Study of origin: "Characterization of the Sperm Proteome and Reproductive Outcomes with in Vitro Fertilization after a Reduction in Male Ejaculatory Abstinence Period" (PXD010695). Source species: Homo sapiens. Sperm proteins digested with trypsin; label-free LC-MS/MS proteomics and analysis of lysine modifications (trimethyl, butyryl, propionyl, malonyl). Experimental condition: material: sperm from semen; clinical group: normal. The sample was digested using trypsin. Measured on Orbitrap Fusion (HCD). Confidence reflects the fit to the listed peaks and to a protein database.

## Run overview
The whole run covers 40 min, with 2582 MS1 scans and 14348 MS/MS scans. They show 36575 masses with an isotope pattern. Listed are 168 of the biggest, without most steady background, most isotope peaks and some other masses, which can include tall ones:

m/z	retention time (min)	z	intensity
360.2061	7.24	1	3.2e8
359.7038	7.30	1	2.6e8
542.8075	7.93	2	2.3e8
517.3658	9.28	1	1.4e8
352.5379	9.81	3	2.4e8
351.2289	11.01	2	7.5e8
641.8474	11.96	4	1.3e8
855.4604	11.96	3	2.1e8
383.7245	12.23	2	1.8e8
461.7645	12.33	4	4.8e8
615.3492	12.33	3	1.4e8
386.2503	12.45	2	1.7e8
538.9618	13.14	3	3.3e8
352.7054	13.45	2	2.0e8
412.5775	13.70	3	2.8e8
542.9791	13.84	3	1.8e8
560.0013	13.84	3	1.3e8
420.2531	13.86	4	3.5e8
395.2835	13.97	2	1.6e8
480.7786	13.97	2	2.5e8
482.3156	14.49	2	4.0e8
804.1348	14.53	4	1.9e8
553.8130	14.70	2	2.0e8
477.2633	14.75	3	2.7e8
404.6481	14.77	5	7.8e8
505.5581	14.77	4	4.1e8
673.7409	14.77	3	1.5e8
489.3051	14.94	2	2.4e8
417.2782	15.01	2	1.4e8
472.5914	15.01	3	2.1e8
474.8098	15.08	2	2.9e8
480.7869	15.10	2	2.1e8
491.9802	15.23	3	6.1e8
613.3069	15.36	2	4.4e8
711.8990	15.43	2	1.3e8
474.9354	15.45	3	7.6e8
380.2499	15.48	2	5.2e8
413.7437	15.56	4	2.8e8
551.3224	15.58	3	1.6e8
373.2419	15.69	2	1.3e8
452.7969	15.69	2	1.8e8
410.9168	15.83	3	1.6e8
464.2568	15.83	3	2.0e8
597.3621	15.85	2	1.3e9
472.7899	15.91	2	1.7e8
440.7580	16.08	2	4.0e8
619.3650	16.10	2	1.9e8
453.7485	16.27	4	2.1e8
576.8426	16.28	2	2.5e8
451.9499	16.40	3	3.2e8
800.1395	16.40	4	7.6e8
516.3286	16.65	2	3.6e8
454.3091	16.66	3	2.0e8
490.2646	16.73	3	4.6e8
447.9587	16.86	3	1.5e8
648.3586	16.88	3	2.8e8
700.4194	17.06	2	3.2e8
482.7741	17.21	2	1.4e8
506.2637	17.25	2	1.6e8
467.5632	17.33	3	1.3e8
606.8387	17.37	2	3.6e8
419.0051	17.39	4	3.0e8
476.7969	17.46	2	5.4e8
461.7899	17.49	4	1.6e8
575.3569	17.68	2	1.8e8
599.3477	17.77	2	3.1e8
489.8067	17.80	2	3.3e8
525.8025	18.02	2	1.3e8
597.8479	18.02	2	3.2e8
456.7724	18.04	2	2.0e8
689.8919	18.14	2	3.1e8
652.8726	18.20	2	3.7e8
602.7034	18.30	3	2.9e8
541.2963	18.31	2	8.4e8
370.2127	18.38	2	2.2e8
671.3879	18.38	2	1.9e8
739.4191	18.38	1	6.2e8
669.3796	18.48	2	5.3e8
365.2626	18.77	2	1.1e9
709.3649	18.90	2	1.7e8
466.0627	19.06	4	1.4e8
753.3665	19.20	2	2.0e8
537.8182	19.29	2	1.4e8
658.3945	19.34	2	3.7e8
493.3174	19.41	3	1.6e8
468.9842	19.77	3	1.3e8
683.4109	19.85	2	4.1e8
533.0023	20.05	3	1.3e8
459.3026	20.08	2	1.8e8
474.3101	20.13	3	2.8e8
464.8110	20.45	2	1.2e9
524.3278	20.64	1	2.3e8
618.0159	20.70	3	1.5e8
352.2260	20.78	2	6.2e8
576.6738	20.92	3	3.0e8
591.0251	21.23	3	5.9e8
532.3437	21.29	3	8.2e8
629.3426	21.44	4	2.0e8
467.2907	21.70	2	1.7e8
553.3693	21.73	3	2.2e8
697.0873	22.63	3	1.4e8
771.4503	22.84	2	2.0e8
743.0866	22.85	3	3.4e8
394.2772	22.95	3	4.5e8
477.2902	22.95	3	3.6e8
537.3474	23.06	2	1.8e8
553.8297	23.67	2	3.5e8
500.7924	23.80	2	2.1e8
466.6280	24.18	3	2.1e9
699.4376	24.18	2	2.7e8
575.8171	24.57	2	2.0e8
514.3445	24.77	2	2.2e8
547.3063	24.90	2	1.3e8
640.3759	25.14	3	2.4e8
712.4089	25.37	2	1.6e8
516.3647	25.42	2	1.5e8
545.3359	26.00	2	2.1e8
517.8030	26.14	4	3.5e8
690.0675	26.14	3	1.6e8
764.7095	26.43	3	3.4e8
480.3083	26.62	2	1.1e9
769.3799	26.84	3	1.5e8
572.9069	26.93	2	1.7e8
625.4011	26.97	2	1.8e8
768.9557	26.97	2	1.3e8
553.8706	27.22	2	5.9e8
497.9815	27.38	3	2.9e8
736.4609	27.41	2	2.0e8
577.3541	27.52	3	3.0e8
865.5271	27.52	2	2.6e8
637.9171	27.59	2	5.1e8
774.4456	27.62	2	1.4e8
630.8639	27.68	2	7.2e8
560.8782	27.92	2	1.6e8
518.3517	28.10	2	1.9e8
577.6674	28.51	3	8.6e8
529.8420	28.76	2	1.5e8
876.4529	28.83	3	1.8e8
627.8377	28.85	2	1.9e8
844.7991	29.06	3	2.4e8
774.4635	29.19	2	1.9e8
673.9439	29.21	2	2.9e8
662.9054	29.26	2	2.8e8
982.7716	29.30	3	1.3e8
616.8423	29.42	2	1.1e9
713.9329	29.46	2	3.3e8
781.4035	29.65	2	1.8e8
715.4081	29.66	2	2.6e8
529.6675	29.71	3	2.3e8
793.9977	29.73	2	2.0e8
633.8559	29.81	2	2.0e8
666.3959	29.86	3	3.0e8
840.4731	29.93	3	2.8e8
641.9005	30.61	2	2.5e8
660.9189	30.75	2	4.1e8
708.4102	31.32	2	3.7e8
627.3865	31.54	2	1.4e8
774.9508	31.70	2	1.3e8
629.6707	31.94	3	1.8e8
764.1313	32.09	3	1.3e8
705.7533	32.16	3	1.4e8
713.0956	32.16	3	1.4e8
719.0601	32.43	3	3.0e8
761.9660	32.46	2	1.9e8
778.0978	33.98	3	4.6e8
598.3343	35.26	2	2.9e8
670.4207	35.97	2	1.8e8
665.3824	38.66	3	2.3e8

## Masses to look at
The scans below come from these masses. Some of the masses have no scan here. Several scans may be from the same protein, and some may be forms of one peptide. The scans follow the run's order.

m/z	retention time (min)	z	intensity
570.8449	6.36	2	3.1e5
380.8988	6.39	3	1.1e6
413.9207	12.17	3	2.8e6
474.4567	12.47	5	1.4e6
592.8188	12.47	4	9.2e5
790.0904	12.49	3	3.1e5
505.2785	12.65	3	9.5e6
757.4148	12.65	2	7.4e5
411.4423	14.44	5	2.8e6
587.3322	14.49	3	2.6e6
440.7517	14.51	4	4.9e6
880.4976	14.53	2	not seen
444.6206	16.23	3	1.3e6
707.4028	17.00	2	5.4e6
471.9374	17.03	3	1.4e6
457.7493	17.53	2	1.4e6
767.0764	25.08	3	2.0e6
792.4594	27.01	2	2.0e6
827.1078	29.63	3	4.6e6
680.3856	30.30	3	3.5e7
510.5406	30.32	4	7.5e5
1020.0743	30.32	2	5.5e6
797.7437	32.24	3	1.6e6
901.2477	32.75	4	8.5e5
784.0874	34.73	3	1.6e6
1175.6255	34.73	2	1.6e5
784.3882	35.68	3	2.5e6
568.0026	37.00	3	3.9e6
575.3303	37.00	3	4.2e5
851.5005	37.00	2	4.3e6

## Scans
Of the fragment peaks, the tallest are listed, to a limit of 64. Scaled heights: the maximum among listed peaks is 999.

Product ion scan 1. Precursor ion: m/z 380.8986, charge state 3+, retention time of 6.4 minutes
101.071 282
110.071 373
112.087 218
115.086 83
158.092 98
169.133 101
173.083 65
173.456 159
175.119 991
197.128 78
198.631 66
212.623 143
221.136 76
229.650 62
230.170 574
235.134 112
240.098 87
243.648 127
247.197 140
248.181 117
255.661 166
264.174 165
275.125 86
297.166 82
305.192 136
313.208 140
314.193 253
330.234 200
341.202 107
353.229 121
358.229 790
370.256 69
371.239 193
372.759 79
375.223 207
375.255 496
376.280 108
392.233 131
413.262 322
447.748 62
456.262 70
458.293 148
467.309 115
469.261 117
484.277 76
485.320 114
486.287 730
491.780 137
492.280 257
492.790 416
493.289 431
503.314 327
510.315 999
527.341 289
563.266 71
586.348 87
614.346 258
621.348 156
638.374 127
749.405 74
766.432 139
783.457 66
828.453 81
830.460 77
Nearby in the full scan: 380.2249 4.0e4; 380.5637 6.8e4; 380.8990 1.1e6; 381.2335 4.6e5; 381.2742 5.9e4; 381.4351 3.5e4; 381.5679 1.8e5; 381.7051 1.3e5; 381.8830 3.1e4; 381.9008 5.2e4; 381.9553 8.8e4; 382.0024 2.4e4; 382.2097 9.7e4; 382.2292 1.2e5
ID: (+229.16)-QQQPVRR [0.95]
Marked peaks: Q immonium at 101.07, R-NH3 immonium at 112.09, y1-NH3 at 158.09, int. PV-CO at 169.13, y1 at 175.12, int. PV at 197.13, intact tag at 230.17, y4-NH3++ at 255.66, y4++ at 264.17, y2-H2O at 313.21, y2-NH3 at 314.19, a1 at 330.23, int. PVR at 353.23, b1 at 358.23, parent-NH3+++ at 375.22, y6++ at 392.23, y3-NH3 at 413.26, a2 at 458.29, b2-NH3 at 469.26, b2 at 486.29, y4-NH3 at 510.32, y4 at 527.34, a3 at 586.35, b3 at 614.35, y5-NH3 at 638.37, y6-NH3 at 766.43, y6 at 783.46

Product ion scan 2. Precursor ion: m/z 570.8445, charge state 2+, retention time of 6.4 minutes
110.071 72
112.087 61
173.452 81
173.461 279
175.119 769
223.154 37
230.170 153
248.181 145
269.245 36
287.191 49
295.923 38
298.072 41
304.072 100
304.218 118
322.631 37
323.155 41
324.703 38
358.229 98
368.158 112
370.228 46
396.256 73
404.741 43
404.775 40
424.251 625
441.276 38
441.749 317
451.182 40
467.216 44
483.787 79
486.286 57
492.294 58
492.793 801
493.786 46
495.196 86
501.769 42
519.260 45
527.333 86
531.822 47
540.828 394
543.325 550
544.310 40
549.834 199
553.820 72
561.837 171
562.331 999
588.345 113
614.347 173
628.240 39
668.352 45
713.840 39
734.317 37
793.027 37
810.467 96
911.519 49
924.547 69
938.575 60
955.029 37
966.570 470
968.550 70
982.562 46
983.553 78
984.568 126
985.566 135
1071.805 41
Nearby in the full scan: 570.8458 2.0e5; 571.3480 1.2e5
The same neutral mass as scan 1, in a different charge state and at about the same time. Shared peaks include that scan's b1, b2, b3 and y1.
ID: (+229.16)-QQQPVRR [0.85]
Marked peaks: R-NH3 immonium at 112.09, y1 at 175.12, intact tag at 230.17, b1 at 358.23, b6++ at 483.79, b2 at 486.29, parent-H2O++ at 561.84, parent-NH3++ at 562.33, b3 at 614.35, b5 at 810.47, a6 at 938.58, b6 at 966.57

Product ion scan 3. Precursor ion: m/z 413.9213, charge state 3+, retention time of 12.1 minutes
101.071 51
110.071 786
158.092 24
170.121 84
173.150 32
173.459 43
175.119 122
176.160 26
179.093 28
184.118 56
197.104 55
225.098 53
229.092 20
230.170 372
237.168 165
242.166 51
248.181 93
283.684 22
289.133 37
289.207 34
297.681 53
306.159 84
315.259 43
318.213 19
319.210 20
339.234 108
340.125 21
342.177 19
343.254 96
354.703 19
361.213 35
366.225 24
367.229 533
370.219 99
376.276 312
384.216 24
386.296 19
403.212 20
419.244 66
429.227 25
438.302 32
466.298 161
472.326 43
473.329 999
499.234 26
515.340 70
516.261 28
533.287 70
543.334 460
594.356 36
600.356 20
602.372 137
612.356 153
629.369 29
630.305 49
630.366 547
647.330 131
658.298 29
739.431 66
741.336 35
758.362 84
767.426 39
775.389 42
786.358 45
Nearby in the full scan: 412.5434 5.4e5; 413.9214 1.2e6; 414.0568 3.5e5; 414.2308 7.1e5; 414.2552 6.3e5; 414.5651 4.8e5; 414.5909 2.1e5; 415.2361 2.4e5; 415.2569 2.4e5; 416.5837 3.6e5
ID: (+229.16)-LAESHPK(+229.16) [0.55]
Marked peaks: H immonium at 110.07, int. SH-CO at 197.10, int. SH at 225.10, intact tag at 230.17, y2++ at 237.17, a1 at 315.26, b1 at 343.25, y1 at 376.28, b5++ at 384.22, a2 at 386.30, y2 at 473.33, a3 at 515.34, b3 at 543.33, a4 at 602.37, b4-H2O at 612.36, b4 at 630.37, a5 at 739.43, b5 at 767.43

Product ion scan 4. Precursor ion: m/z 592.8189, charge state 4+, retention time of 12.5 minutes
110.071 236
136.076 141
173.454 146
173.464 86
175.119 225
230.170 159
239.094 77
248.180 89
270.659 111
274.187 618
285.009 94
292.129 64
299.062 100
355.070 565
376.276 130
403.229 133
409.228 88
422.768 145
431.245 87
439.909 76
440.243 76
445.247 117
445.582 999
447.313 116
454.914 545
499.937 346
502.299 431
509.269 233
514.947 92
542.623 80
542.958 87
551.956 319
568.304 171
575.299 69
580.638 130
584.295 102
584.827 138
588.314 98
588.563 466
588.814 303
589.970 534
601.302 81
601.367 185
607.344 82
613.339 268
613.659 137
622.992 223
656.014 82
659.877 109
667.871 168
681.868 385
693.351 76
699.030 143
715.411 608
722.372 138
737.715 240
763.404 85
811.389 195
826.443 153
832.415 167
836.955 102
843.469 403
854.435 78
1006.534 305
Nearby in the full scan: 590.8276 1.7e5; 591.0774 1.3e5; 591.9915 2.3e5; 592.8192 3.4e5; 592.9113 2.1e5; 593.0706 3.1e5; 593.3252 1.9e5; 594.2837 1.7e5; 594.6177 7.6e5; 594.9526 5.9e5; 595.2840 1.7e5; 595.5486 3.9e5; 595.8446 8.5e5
ID: (+229.16)-NSHQN(+0.98)K(+229.16)GHYQNVVEVR [0.98]
Marked peaks: H immonium at 110.07, Y immonium at 136.08, y1 at 175.12, intact tag at 230.17, y2 at 274.19, int. YQ at 292.13, y3 at 403.23, b7+++ at 409.23, b2 at 431.25, b8+++ at 454.91, y4 at 502.30, b9+++ at 509.27, b10+++ at 551.96, b3 at 568.30, b6++ at 584.83, parent-H2O++++ at 588.31, parent-NH3++++ at 588.56, parent-NH3++++ M+1 at 588.81, b11+++ at 589.97, y5 at 601.37, b7++ at 613.34, b12+++ at 622.99, b13+++ at 656.01, b8++ at 681.87, b14+++ at 699.03, y6 at 715.41, b9++ at 763.40, b5 at 811.39, y7-NH3 at 826.44, y12++ at 836.96, y7 at 843.47, y8 at 1006.53

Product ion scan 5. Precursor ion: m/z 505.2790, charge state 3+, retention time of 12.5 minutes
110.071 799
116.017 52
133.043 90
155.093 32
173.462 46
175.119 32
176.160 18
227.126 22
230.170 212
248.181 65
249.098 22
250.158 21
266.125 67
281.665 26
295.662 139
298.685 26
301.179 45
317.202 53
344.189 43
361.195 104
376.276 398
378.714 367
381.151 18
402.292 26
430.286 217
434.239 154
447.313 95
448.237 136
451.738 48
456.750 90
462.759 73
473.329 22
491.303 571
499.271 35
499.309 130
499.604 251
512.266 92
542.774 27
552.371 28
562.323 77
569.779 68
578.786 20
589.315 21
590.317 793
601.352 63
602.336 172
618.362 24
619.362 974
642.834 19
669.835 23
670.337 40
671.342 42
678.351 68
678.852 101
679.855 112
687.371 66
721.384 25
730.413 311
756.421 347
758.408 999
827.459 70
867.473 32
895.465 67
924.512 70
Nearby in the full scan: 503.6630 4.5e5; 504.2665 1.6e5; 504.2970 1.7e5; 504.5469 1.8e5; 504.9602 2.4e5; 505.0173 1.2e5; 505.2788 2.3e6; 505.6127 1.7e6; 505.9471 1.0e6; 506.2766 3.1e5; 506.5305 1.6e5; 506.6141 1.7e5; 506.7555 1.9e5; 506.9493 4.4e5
ID: (+229.16)-SLC(+57.02)PAHQDK(+229.16) [0.99]
Marked peaks: H immonium at 110.07, C(cam) immonium at 133.04, intact tag at 230.17, int. HQ at 266.13, y3-H2O++ at 301.18, b1 at 317.20, y1 at 376.28, y4++ at 378.71, int. HQD at 381.15, a2 at 402.29, b2 at 430.29, b6++ at 448.24, y6++ at 462.76, y2 at 491.30, parent-H2O+++ at 499.27, parent-NH3+++ at 499.60, b7++ at 512.27, y7++ at 542.77, a3 at 562.32, b8++ at 569.78, b3 at 590.32, y3-H2O at 601.35, y3-NH3 at 602.34, y3 at 619.36, b4 at 687.37, a5 at 730.41, y4 at 756.42, b5 at 758.41, y5 at 827.46, a6 at 867.47, b6 at 895.47, y6 at 924.51

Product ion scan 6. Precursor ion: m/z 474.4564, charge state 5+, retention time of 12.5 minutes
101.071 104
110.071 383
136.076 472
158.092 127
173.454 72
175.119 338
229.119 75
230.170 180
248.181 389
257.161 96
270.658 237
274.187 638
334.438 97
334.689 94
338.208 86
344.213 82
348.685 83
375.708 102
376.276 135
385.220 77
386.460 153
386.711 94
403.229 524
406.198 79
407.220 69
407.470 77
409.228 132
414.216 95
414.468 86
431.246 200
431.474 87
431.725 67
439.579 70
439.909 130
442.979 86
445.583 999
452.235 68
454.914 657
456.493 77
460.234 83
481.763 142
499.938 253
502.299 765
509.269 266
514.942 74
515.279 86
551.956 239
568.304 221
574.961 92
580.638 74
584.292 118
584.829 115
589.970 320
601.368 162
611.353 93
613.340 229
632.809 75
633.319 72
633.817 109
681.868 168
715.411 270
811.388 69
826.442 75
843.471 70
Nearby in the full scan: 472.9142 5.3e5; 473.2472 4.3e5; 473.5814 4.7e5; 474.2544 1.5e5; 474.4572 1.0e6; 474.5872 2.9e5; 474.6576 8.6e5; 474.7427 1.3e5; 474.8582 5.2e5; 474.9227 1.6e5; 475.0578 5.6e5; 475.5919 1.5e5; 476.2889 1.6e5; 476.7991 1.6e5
The same neutral mass as scan 4, at another charge and at about the same time. The peaks in common include that scan's b11+++, y1, y2, y3, y4, y5, y6 and y7.
ID: (+229.16)-NSHQN(+0.98)K(+229.16)GHYQNVVEVR [0.98]
Marked peaks: Q immonium at 101.07, H immonium at 110.07, Y immonium at 136.08, y1-NH3 at 158.09, y1 at 175.12, int. VE at 229.12, intact tag at 230.17, y2-NH3 at 257.16, y2 at 274.19, b1 at 344.21, b4++ at 348.69, y3-H2O at 385.22, y3 at 403.23, b5++ at 406.20, b7+++ at 409.23, b2-NH3 at 414.22, b2 at 431.25, b8+++ at 454.91, y4 at 502.30, b9+++ at 509.27, b10+++ at 551.96, b3 at 568.30, b6++ at 584.83, b11+++ at 589.97, y5 at 601.37, b7++ at 613.34, b8++ at 681.87, y6 at 715.41, b5 at 811.39, y7-NH3 at 826.44, y7 at 843.47

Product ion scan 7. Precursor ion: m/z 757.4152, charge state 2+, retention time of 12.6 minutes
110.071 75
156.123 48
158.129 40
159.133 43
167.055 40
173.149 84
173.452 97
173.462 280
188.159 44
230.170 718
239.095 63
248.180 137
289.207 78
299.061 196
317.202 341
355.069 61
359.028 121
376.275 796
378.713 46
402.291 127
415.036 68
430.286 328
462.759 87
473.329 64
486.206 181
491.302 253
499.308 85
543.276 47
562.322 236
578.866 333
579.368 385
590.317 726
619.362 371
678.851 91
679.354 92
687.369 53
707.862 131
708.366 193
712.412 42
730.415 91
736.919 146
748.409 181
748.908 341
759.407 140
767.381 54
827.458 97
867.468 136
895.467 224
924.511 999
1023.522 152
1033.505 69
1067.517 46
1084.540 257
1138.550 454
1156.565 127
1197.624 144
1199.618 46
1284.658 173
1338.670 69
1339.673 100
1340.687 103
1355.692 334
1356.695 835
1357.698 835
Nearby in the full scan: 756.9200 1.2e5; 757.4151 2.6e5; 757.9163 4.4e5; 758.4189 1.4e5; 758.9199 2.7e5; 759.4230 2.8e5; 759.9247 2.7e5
Same neutral mass as scan 5, in a different charge state and at about the same time. The peaks in common include scan 5's b6, y1, y2, y3, y4++, y5, y6 and y6++.
ID: (+229.16)-SLC(+57.02)PAHQDK(+229.16) [0.99]
Marked peaks: H immonium at 110.07, intact tag at 230.17, a1 at 289.21, b1 at 317.20, y1 at 376.28, y4++ at 378.71, a2 at 402.29, b2 at 430.29, y6++ at 462.76, y2 at 491.30, a3 at 562.32, b3 at 590.32, y3 at 619.36, b4 at 687.37, parent-H2O++ at 748.41, y5 at 827.46, a6 at 867.47, b6 at 895.47, y6 at 924.51, b7 at 1023.52, y7-NH3 at 1067.52, y7 at 1084.54, b8 at 1138.55, y8 at 1197.62

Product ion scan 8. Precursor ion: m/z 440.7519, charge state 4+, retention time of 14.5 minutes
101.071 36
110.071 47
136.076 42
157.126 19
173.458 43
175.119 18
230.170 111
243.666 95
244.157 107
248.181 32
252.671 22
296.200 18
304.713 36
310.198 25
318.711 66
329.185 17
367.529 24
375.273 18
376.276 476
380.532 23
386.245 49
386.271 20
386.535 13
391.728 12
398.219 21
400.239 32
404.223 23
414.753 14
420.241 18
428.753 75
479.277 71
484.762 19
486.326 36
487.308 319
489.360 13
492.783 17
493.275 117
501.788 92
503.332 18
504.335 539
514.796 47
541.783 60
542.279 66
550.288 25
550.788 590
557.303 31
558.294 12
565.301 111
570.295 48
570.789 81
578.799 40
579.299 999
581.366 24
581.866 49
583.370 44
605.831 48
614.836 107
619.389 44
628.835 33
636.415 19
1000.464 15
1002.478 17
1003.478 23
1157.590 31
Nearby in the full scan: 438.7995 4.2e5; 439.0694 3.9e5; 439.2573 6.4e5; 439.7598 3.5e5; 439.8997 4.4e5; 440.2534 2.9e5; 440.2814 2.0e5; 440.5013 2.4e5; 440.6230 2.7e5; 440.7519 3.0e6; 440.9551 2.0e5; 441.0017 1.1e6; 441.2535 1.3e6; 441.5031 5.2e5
ID: (+229.16)-RLHYGEN(+0.98)GVQK(+229.16) [0.99]
Marked peaks: Q immonium at 101.07, H immonium at 110.07, Y immonium at 136.08, intact tag at 230.17, y2-NH3++ at 244.16, y2++ at 252.67, b3-NH3++ at 310.20, b3++ at 318.71, b6+++ at 329.19, b7+++ at 367.53, y1 at 376.28, b1 at 386.27, b8+++ at 386.54, b4-NH3++ at 391.73, b4++ at 400.24, b5-NH3++ at 420.24, b5++ at 428.75, b6-NH3++ at 484.76, y2-H2O at 486.33, y2-NH3 at 487.31, b6++ at 493.28, y2 at 504.34, b7-H2O++ at 541.78, b7-NH3++ at 542.28, b7++ at 550.79, b8-H2O++ at 570.30, b8-NH3++ at 570.79, b8++ at 579.30, b3-NH3 at 619.39, b9++ at 628.84, b3 at 636.42, b8 at 1157.59

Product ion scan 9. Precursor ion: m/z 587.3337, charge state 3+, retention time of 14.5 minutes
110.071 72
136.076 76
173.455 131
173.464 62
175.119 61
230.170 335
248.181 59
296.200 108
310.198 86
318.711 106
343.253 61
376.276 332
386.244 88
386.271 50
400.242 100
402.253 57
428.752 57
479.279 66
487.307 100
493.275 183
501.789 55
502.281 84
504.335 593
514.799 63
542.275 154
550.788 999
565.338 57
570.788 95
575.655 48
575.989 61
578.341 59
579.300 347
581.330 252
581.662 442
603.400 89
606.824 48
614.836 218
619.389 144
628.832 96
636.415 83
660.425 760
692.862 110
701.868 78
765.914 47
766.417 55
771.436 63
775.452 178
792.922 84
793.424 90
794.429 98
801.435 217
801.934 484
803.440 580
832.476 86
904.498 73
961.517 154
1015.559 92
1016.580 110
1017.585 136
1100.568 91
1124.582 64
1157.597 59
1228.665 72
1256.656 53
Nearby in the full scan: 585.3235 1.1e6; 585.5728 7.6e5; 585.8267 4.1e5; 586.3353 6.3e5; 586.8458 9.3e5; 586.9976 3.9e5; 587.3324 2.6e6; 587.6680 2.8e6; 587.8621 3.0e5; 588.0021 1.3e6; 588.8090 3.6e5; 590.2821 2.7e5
Same neutral mass as scan 8, at another charge and at about the same time. Recurring here: scan 8's b5++, b6++, b7++, b8, b8++, b9++, y1 and y2.
ID: (+229.16)-RLHYGEN(+0.98)GVQK(+229.16) [0.99]
Marked peaks: H immonium at 110.07, Y immonium at 136.08, intact tag at 230.17, b3-NH3++ at 310.20, b3++ at 318.71, y1 at 376.28, b1 at 386.27, b4++ at 400.24, b5++ at 428.75, y2-NH3 at 487.31, b6++ at 493.28, y2 at 504.34, b7-NH3++ at 542.28, b7++ at 550.79, b8-NH3++ at 570.79, b8++ at 579.30, parent-H2O+++ at 581.33, parent-NH3+++ at 581.66, y3 at 603.40, b3-NH3 at 619.39, b9++ at 628.83, b3 at 636.42, y4 at 660.43, b10++ at 692.86, y5 at 775.45, y6 at 904.50, y7 at 961.52, b7 at 1100.57, y8 at 1124.58, b8 at 1157.60, a9 at 1228.67, b9 at 1256.66

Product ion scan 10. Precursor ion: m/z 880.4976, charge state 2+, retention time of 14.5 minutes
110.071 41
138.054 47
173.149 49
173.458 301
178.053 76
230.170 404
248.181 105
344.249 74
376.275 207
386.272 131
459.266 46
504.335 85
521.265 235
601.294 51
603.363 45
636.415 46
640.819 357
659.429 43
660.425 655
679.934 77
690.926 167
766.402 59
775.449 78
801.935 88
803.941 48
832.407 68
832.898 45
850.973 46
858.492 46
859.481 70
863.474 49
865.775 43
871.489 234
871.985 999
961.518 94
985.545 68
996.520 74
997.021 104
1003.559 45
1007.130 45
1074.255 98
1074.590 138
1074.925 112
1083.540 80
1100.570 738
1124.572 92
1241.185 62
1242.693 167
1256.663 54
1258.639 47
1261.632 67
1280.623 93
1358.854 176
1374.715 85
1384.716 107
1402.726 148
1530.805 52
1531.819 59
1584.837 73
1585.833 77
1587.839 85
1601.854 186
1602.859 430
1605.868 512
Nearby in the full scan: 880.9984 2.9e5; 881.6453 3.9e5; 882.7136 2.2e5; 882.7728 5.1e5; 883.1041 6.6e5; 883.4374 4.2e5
Same neutral mass as scan 9, in a different charge state and at about the same time. Recurring here: that scan's b7, b9, y1, y2, y4, y5, y7 and y8.
ID: (+229.16)-RLHYGEN(+0.98)GVQK(+229.16) [0.99]
Marked peaks: H immonium at 110.07, intact tag at 230.17, y1 at 376.28, b1 at 386.27, y2 at 504.34, b3 at 636.42, y4 at 660.43, y5 at 775.45, parent-H2O++ at 871.49, parent-NH3++ at 871.99, y7 at 961.52, b6 at 985.55, b7-NH3 at 1083.54, b7 at 1100.57, y8 at 1124.57, b9 at 1256.66, y9 at 1261.63, y10 at 1374.72, b10 at 1384.72

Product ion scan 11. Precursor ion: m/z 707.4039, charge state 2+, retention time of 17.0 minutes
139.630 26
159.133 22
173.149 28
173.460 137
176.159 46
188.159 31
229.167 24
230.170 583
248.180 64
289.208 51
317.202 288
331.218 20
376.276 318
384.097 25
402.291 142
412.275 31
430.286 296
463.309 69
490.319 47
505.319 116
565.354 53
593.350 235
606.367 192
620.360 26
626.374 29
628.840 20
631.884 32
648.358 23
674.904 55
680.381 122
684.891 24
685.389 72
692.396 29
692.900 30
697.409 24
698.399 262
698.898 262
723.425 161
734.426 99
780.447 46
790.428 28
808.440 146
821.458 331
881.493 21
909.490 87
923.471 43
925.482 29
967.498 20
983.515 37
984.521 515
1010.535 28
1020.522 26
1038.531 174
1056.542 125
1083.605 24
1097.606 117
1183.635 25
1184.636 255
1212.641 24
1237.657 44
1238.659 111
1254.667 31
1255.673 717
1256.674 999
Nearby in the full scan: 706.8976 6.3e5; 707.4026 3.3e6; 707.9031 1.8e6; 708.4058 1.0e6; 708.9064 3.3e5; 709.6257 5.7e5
ID: (+229.16)-SIYSQTEK(+229.16) [0.99]
Marked peaks: intact tag at 230.17, a1 at 289.21, b1 at 317.20, y1 at 376.28, a2 at 402.29, b2-H2O at 412.28, b2 at 430.29, y2 at 505.32, a3 at 565.35, b3 at 593.35, y3 at 606.37, b4 at 680.38, parent-H2O++ at 698.40, parent-H2O++ M+1 at 698.90, y4 at 734.43, a5 at 780.45, b5-H2O at 790.43, b5 at 808.44, y5 at 821.46, a6 at 881.49, b6 at 909.49, y6-NH3 at 967.50, y6 at 984.52, a7 at 1010.54, b7-H2O at 1020.52, b7 at 1038.53, y7 at 1097.61

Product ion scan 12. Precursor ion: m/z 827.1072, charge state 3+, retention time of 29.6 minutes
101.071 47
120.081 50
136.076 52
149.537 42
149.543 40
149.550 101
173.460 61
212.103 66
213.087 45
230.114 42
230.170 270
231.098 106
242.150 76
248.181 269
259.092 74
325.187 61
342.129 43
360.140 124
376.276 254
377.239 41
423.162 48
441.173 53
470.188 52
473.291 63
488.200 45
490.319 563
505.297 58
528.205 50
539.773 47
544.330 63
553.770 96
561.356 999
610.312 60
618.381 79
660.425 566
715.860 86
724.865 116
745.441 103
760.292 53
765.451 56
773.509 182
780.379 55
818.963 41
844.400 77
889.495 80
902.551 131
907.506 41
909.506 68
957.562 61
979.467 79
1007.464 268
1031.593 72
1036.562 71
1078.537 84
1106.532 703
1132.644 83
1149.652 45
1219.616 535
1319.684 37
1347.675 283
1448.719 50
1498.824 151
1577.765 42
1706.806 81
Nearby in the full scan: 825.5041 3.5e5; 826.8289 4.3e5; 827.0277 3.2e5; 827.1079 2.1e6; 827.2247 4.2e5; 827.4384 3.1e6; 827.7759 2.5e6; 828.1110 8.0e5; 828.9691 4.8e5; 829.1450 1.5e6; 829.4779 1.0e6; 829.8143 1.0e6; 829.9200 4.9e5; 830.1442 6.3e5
ID: (+229.16)-Q(-17.03)GGSQSSYVLQTEELVANK(+229.16) [0.35]; alternatively (+229.16)-QGGSQ(-17.03)SSYVLQTEELVANK(+229.16) [0.35]
Marked peaks for the leading candidate: Q immonium at 101.07, Y immonium at 136.08, int. QT-H2O at 212.10, int. TE-H2O at 213.09, int. QT at 230.11, intact tag at 230.17, int. TE at 231.10, int. LQ at 242.15, int. EE at 259.09, int. TEE-H2O at 342.13, int. TEE at 360.14, y1 at 376.28, y2-NH3 at 473.29, int. QTEE at 488.20, y2 at 490.32, y3-NH3 at 544.33, y3 at 561.36, y4 at 660.43, y5 at 773.51, b7 at 844.40, y6 at 902.55, a8 at 979.47, b8 at 1007.46, y7 at 1031.59, a9 at 1078.54, b9 at 1106.53, y8 at 1132.64, b10 at 1219.62, a11 at 1319.68, b11 at 1347.68, b12 at 1448.72, b13 at 1577.77, b14 at 1706.81

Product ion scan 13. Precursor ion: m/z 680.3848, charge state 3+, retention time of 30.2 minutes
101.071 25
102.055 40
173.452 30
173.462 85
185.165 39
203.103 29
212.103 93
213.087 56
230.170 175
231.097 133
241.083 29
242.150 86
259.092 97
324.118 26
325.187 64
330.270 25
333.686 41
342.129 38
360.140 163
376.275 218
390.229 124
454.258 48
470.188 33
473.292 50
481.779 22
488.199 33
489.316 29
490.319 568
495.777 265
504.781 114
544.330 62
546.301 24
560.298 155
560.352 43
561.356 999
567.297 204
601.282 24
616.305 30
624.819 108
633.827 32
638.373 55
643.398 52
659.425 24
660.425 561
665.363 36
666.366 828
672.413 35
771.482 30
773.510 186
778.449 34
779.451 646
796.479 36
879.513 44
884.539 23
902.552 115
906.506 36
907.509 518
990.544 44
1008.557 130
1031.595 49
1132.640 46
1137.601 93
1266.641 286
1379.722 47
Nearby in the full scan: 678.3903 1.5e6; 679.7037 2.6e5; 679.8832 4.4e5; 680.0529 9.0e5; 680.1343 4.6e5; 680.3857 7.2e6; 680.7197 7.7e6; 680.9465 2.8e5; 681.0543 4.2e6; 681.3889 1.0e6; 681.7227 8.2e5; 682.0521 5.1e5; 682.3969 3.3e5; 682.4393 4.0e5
ID: (+229.16)-SSYVLQTEELVANK(+229.16) [0.99]
Marked peaks: Q immonium at 101.07, E immonium at 102.06, int. TE-CO at 203.10, int. TE-H2O at 213.09, intact tag at 230.17, int. TE at 231.10, int. EE-H2O at 241.08, int. LQ at 242.15, int. EE at 259.09, int. TEE-H2O at 342.13, int. TEE at 360.14, y1 at 376.28, y2-NH3 at 473.29, int. QTEE at 488.20, y2 at 490.32, y3-NH3 at 544.33, y3 at 561.36, b3 at 567.30, a4 at 638.37, y4-NH3 at 643.40, y4 at 660.43, b4 at 666.37, y5 at 773.51, b5 at 779.45, a6 at 879.51, y6-H2O at 884.54, y6 at 902.55, b6 at 907.51, b7-H2O at 990.54, b7 at 1008.56, y7 at 1031.60, y8 at 1132.64, b8 at 1137.60, b9 at 1266.64, b10 at 1379.72

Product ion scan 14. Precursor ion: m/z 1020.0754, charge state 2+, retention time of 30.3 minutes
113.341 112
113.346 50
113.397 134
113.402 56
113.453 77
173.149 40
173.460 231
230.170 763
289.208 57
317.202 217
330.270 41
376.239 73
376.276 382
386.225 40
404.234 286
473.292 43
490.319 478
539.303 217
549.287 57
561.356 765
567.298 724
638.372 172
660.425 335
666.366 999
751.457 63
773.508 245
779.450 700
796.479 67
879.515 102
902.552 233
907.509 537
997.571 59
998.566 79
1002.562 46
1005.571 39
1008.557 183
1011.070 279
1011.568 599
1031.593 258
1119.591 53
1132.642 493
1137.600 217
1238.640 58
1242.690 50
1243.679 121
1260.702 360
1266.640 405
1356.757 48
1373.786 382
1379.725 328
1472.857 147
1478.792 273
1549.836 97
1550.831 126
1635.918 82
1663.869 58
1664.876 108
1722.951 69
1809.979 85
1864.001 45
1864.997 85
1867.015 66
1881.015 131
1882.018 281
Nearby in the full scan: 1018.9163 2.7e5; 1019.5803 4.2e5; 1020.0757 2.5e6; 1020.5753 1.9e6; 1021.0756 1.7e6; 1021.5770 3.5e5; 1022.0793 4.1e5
Same neutral mass as scan 13, in a different charge state and at about the same time. The peaks in common include that scan's y1, y2, y3, y4, y5, y6, y7 and y8.
ID: (+229.16)-SSYVLQTEELVANK(+229.16) [0.99]
Marked peaks: intact tag at 230.17, a1 at 289.21, b1 at 317.20, a2 at 376.24, y1 at 376.28, b2-H2O at 386.23, b2 at 404.23, y2-NH3 at 473.29, y2 at 490.32, a3 at 539.30, b3-H2O at 549.29, y3 at 561.36, b3 at 567.30, a4 at 638.37, y4 at 660.43, b4 at 666.37, a5 at 751.46, y5 at 773.51, b5 at 779.45, a6 at 879.52, y6 at 902.55, b6 at 907.51, b7 at 1008.56, parent-H2O++ at 1011.07, parent-NH3++ at 1011.57, y7 at 1031.59, b8-H2O at 1119.59, y8 at 1132.64, b8 at 1137.60, a9 at 1238.64, y9-H2O at 1242.69, y9-NH3 at 1243.68, y9 at 1260.70, b9 at 1266.64, y10-NH3 at 1356.76, y10 at 1373.79, b10 at 1379.73, y11 at 1472.86, b11 at 1478.79, b12 at 1549.84, b12 M+1 at 1550.83, y12 at 1635.92, b13 at 1663.87, b13 M+1 at 1664.88, y13 at 1722.95

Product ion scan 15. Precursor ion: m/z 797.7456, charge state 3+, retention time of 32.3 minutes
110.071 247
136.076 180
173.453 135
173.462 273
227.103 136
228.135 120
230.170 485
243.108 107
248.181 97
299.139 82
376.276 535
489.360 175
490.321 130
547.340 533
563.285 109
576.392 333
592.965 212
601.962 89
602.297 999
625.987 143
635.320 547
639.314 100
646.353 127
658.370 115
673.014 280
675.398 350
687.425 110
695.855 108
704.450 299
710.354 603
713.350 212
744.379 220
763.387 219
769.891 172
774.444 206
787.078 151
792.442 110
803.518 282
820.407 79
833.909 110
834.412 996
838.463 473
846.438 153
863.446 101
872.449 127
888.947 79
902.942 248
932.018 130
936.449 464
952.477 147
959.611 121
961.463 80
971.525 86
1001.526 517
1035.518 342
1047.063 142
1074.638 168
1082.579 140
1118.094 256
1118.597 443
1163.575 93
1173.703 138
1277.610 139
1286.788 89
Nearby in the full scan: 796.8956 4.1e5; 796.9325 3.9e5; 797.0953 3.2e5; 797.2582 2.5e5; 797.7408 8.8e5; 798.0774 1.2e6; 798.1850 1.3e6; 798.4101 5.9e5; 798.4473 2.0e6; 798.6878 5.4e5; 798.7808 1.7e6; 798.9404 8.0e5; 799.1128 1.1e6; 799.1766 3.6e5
ID: (+229.16)-M(+15.99)WFPEVQNIYYQGNK(+229.16) [0.99]
Marked peaks: Y immonium at 136.08, intact tag at 230.17, y1 at 376.28, y2 at 490.32, y3 at 547.34, b2 at 563.29, b3-CH4SO at 646.35, y4-NH3 at 658.37, y4 at 675.40, b3 at 710.35, y5 at 838.46, b5-CH4SO at 872.45, b5 at 936.45, b6-CH4SO at 971.53, y6 at 1001.53, b6 at 1035.52, b7 at 1163.58, b8 at 1277.61

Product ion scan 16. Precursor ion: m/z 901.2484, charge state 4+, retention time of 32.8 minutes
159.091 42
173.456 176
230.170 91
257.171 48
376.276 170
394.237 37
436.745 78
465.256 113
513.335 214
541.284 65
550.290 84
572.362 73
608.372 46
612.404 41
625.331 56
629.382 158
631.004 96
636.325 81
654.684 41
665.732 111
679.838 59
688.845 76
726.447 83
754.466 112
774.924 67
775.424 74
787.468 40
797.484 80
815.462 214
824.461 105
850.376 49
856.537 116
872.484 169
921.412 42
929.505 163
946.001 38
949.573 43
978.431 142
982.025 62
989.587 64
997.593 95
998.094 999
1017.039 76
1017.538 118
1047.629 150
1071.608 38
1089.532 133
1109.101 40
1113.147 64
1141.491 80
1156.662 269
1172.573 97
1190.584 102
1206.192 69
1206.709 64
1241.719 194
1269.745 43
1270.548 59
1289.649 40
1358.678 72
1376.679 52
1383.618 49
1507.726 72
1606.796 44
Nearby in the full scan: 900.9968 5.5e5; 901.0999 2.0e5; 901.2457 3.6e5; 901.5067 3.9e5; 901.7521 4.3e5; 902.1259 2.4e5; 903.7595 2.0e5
ID: (+229.16)-LTGAGWGGC(+57.02)TVSMVPADK(+229.16)LPSFLANVHK(+229.16) picked at isotope +1 [0.99]
Marked peaks: W immonium at 159.09, intact tag at 230.17, y2++ at 257.17, y1 at 376.28, y2 at 513.34, b4 at 572.36, y3 at 612.40, b5 at 629.38, y14+++ at 665.73, y4 at 726.45, int. PADK(+229.16)L at 754.47, a6 at 787.47, y5 at 797.48, b6 at 815.46, y11++ at 856.54, b7 at 872.48, b8 at 929.51, y13++ at 949.57, y14-NH3++ at 989.59, y14++ at 998.09, y15++ at 1047.63, b9 at 1089.53, y16++ at 1113.15, y17++ at 1156.66, b10-H2O at 1172.57, b10 at 1190.58, y18++ at 1206.19, y9 at 1241.72, b11 at 1289.65, b12-H2O at 1358.68, b12 at 1376.68, b13 at 1507.73, b14 at 1606.80

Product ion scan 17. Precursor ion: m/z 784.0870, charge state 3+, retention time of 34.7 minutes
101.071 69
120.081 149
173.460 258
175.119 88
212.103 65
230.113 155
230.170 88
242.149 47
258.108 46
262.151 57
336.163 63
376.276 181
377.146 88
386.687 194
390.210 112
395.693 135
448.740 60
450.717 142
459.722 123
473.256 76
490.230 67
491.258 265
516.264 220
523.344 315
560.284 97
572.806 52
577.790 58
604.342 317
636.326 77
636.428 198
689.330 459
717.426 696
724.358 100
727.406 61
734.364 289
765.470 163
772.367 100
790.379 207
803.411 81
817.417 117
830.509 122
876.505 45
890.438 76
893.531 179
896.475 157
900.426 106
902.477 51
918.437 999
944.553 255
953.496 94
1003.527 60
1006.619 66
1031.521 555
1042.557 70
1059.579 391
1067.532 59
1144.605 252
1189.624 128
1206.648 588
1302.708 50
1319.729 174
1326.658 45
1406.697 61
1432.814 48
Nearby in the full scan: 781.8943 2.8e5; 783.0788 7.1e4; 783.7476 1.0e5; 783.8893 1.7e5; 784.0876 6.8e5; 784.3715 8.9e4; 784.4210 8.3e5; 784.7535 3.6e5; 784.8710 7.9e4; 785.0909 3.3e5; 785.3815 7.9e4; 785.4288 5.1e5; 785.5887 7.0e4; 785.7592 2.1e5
ID: (+229.16)-DQSETQLLFDNILLTQSR [0.99]
Marked peaks: Q immonium at 101.07, F immonium at 120.08, y1 at 175.12, int. TQ-H2O at 212.10, int. TQ at 230.11, intact tag at 230.17, int. QL at 242.15, y2 at 262.15, int. FDN at 377.15, y3 at 390.21, b2 at 473.26, int. LFDN at 490.23, y4 at 491.26, b3 at 560.28, y5 at 604.34, b4 at 689.33, y6 at 717.43, b5-H2O at 772.37, b5 at 790.38, y7 at 830.51, a6 at 890.44, b6-H2O at 900.43, b6 at 918.44, y8 at 944.55, y17++ at 1003.53, b7 at 1031.52, y9-NH3 at 1042.56, y9 at 1059.58, b8 at 1144.61, y10-NH3 at 1189.62, y10 at 1206.65, y11-NH3 at 1302.71, y11 at 1319.73, b10 at 1406.70, y12 at 1432.81
Further peaks fit a co-eluting peptide: (+229.16)-M(+15.99)SSTFIGNSTAIQELFK(+229.16) (3+, m/z 783.43): y1 at 376.28, y2 at 523.34, y3 at 636.43, y4 at 765.47, y5 at 893.53, y6 at 1006.62

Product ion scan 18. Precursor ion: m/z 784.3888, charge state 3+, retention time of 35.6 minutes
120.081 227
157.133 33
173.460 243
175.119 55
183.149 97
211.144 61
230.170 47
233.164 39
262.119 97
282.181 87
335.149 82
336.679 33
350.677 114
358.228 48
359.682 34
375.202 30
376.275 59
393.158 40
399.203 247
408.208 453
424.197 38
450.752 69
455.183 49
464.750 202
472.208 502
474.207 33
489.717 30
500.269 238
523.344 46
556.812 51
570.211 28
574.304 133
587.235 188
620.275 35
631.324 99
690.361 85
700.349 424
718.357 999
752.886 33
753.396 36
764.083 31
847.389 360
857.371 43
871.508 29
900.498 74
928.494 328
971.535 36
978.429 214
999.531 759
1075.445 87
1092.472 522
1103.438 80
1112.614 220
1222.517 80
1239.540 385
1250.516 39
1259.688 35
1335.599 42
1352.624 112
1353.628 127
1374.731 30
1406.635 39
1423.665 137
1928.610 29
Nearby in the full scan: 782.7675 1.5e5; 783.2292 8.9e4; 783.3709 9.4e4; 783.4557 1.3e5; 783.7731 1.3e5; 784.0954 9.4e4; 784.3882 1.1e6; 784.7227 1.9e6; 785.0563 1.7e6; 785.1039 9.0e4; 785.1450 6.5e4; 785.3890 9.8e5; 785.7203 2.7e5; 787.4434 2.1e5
ID: (+229.16)-QTDGSPIALFNMFIDHC(+57.02)R [0.99]
Marked peaks: F immonium at 120.08, y1 at 175.12, int. PI-CO at 183.15, int. PI at 211.14, intact tag at 230.17, int. FN at 262.12, int. PIA at 282.18, y2 at 335.15, b1 at 358.23, int. LFN at 375.20, int. FNM at 393.16, y6++ at 424.20, y3-NH3 at 455.18, y3 at 472.21, y7++ at 489.72, y4-NH3 at 570.21, b3 at 574.30, y4 at 587.24, y9++ at 620.28, b4 at 631.32, a5 at 690.36, b5-H2O at 700.35, b5 at 718.36, y6 at 847.39, a7 at 900.50, b7 at 928.49, a8 at 971.54, y7 at 978.43, b8 at 999.53, y8-NH3 at 1075.45, y8 at 1092.47, b9 at 1112.61, y9-NH3 at 1222.52, y9 at 1239.54, b10 at 1259.69, y10-NH3 at 1335.60, y10 at 1352.62, y10 M+1 at 1353.63, y11-NH3 at 1406.64, y11 at 1423.67

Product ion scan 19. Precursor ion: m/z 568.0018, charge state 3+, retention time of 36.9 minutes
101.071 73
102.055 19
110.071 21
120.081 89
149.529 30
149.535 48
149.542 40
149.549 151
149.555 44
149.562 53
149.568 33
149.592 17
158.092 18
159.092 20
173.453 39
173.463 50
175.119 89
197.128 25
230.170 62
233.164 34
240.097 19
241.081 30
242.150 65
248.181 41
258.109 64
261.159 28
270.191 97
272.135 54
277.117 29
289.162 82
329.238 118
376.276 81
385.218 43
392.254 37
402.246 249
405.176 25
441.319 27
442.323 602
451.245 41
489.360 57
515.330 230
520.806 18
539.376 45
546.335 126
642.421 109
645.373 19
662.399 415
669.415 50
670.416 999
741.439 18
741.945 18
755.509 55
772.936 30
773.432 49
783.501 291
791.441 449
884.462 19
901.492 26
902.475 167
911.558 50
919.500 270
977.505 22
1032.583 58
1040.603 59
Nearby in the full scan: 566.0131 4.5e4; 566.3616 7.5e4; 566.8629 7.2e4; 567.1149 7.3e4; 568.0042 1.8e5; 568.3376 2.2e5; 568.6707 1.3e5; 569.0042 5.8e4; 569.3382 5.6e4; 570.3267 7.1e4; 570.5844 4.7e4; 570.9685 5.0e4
ID: (+229.16)-VIPMLQEFIINR [0.99]
Marked peaks: Q immonium at 101.07, E immonium at 102.06, F immonium at 120.08, y1-NH3 at 158.09, y1 at 175.12, intact tag at 230.17, int. FI-CO at 233.16, int. QE-H2O at 240.10, int. LQ at 242.15, int. QE at 258.11, int. FI at 261.16, y2-NH3 at 272.14, int. EF at 277.12, y2 at 289.16, b1 at 329.24, y3-NH3 at 385.22, y3 at 402.25, int. QEF at 405.18, b2 at 442.32, y7-H2O++ at 451.25, y4 at 515.33, b3 at 539.38, a4 at 642.42, y5-NH3 at 645.37, y5 at 662.40, b4 at 670.42, a5 at 755.51, y6-H2O at 773.43, b5 at 783.50, y6 at 791.44, y7-H2O at 901.49, y7-NH3 at 902.48, b6 at 911.56, y7 at 919.50, y8 at 1032.58, b7 at 1040.60

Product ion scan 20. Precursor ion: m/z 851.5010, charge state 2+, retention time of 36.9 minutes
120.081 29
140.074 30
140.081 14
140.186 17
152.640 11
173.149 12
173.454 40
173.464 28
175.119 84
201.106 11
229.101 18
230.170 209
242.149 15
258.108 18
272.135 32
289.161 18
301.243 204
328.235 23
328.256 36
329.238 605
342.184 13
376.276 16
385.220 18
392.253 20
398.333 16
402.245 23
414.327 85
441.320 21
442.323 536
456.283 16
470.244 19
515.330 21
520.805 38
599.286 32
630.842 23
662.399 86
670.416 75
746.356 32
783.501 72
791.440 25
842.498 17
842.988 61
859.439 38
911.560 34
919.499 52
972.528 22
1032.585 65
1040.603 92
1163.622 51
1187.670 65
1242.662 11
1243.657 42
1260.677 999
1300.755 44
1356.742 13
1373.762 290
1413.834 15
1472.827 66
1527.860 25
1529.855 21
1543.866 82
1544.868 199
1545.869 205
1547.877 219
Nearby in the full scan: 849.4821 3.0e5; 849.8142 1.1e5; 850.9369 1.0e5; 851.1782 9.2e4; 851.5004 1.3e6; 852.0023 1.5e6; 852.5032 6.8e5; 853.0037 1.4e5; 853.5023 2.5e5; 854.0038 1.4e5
Same neutral mass as scan 19, at another charge and at about the same time. The peaks in common include that scan's y1, y2, y3, y4, y5, y6, y7 and y8.
ID: (+229.16)-VIPMLQEFIINR [0.99]
Marked peaks: F immonium at 120.08, y1 at 175.12, int. PM-CO at 201.11, int. PM at 229.10, intact tag at 230.17, int. LQ at 242.15, int. QE at 258.11, y2-NH3 at 272.14, y2 at 289.16, a1 at 301.24, b1 at 329.24, int. IPM at 342.18, y3-NH3 at 385.22, y3 at 402.25, a2 at 414.33, b2 at 442.32, int. PMLQ at 470.24, y4 at 515.33, int. PMLQE at 599.29, y10++ at 630.84, y5 at 662.40, b4 at 670.42, int. PMLQEF at 746.36, b5 at 783.50, y6 at 791.44, parent-H2O++ at 842.50, parent-NH3++ at 842.99, b6 at 911.56, y7 at 919.50, y8 at 1032.59, b7 at 1040.60, y9 at 1163.62, b8 at 1187.67, y10-H2O at 1242.66, y10-NH3 at 1243.66, y10 at 1260.68, b9 at 1300.76, y11-NH3 at 1356.74, y11 at 1373.76, b10 at 1413.83

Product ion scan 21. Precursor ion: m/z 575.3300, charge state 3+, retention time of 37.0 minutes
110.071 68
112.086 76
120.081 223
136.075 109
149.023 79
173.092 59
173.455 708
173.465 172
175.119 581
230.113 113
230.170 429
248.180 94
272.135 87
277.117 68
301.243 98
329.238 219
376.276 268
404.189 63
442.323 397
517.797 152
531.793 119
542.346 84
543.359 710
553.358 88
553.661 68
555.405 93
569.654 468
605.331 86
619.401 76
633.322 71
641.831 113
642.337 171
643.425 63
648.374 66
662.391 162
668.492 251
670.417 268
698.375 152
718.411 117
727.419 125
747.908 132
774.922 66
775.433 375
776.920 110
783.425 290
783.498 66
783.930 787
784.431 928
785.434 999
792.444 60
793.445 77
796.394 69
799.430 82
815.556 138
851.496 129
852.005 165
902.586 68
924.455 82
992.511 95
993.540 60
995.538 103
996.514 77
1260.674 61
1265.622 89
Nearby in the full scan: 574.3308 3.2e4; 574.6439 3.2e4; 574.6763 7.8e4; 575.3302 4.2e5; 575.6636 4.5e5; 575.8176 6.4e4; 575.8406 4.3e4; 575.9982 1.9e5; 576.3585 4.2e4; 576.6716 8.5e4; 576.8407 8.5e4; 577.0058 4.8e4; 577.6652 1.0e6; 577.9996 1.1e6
Against scan 20, this peptide measures about 21.98 Da heavier. Recurring here: that scan's b1, b2, b4, b5, y1 and y5. Shifted by that mass, divided by the ion's charge: scan 20's y10++ to 641.83.
ID: (+229.16)-VIPMLQEFIINR with a sodium ion in place of a proton (+21.982 Da) (unlocalised) [0.90]
Marked peaks: R-NH3 immonium at 112.09, F immonium at 120.08, y1 at 175.12, intact tag at 230.17, y2-NH3 at 272.14, a1 at 301.24, b1 at 329.24, b2 at 442.32, parent-NH3+++ at 569.65, y10-NH3++ at 633.32, y10++ at 641.83, y10++ M+1 at 642.34, y5 at 662.39, b4 at 670.42, y11++ at 698.38, b5 at 783.50, y6-NH3 at 796.39, y7-NH3 at 924.46, y10-NH3 at 1265.62

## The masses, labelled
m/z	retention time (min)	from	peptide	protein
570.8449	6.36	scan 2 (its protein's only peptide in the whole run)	(+229.16)-QQQPVRR	CFAP77 (rests on one peptide)
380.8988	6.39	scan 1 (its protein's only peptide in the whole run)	(+229.16)-QQQPVRR	CFAP77 (rests on one peptide)
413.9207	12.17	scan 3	(+229.16)-LAESHPK(+229.16) (uncertain)	DNAH7, if the peptide is right
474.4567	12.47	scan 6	(+229.16)-NSHQN(+0.98)K(+229.16)GHYQNVVEVR	SEMG1
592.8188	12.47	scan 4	(+229.16)-NSHQN(+0.98)K(+229.16)GHYQNVVEVR	SEMG1
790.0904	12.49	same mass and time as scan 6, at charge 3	(+229.16)-NSHQN(+0.98)K(+229.16)GHYQNVVEVR	SEMG1
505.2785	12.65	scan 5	(+229.16)-SLC(+57.02)PAHQDK(+229.16)	SEMG1
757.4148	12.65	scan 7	(+229.16)-SLC(+57.02)PAHQDK(+229.16)	SEMG1
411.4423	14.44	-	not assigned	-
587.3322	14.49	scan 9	(+229.16)-RLHYGEN(+0.98)GVQK(+229.16)	SEMG1
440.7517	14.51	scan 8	(+229.16)-RLHYGEN(+0.98)GVQK(+229.16)	SEMG1
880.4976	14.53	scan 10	(+229.16)-RLHYGEN(+0.98)GVQK(+229.16)	SEMG1
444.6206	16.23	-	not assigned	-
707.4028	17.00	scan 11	(+229.16)-SIYSQTEK(+229.16)	SEMG1
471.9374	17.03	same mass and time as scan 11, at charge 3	(+229.16)-SIYSQTEK(+229.16)	SEMG1
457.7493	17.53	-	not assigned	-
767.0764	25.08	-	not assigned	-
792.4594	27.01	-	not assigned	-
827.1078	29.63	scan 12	(+229.16)-Q(-17.03)GGSQSSYVLQTEELVANK(+229.16) (only a guess)	SEMG1, if the peptide is right
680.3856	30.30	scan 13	(+229.16)-SSYVLQTEELVANK(+229.16)	SEMG1
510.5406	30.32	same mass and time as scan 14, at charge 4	(+229.16)-SSYVLQTEELVANK(+229.16)	SEMG1
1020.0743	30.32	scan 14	(+229.16)-SSYVLQTEELVANK(+229.16)	SEMG1
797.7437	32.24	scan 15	(+229.16)-M(+15.99)WFPEVQNIYYQGNK(+229.16)	DNAH7
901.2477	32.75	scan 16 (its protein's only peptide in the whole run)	(+229.16)-LTGAGWGGC(+57.02)TVSMVPADK(+229.16)LPSFLANVHK(+229.16) picked at isotope +1	GALK2 (rests on one peptide)
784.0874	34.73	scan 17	(+229.16)-DQSETQLLFDNILLTQSR	DNAH7
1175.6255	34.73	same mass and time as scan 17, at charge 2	(+229.16)-DQSETQLLFDNILLTQSR	DNAH7
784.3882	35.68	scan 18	(+229.16)-QTDGSPIALFNMFIDHC(+57.02)R	DNAH7
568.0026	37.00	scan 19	(+229.16)-VIPMLQEFIINR	DNAH7
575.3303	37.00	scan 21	(+229.16)-VIPMLQEFIINR plus a sodium ion in place of a proton (+21.982 Da), site not determined	DNAH7
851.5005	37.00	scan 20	(+229.16)-VIPMLQEFIINR	DNAH7

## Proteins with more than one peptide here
- Scans 4, 5, 6, 7, 8, 9, 10, 11, 13 and 14: 5 peptides of Semenogelin-1 (SEMG1, P04279). These scans cover residues 192-205, 212-227, 237-245, 297-307 and 373-380 of its 462 residues. Scan 12 may belong here too.
- Scans 15, 17, 18, 19, 20 and 21: 4 peptides of Dynein axonemal heavy chain 7 (DNAH7, Q8WXX0). These scans cover residues 330-344, 2449-2466, 3393-3404 and 3719-3736 of its 4024 residues. Scan 3 may belong here too.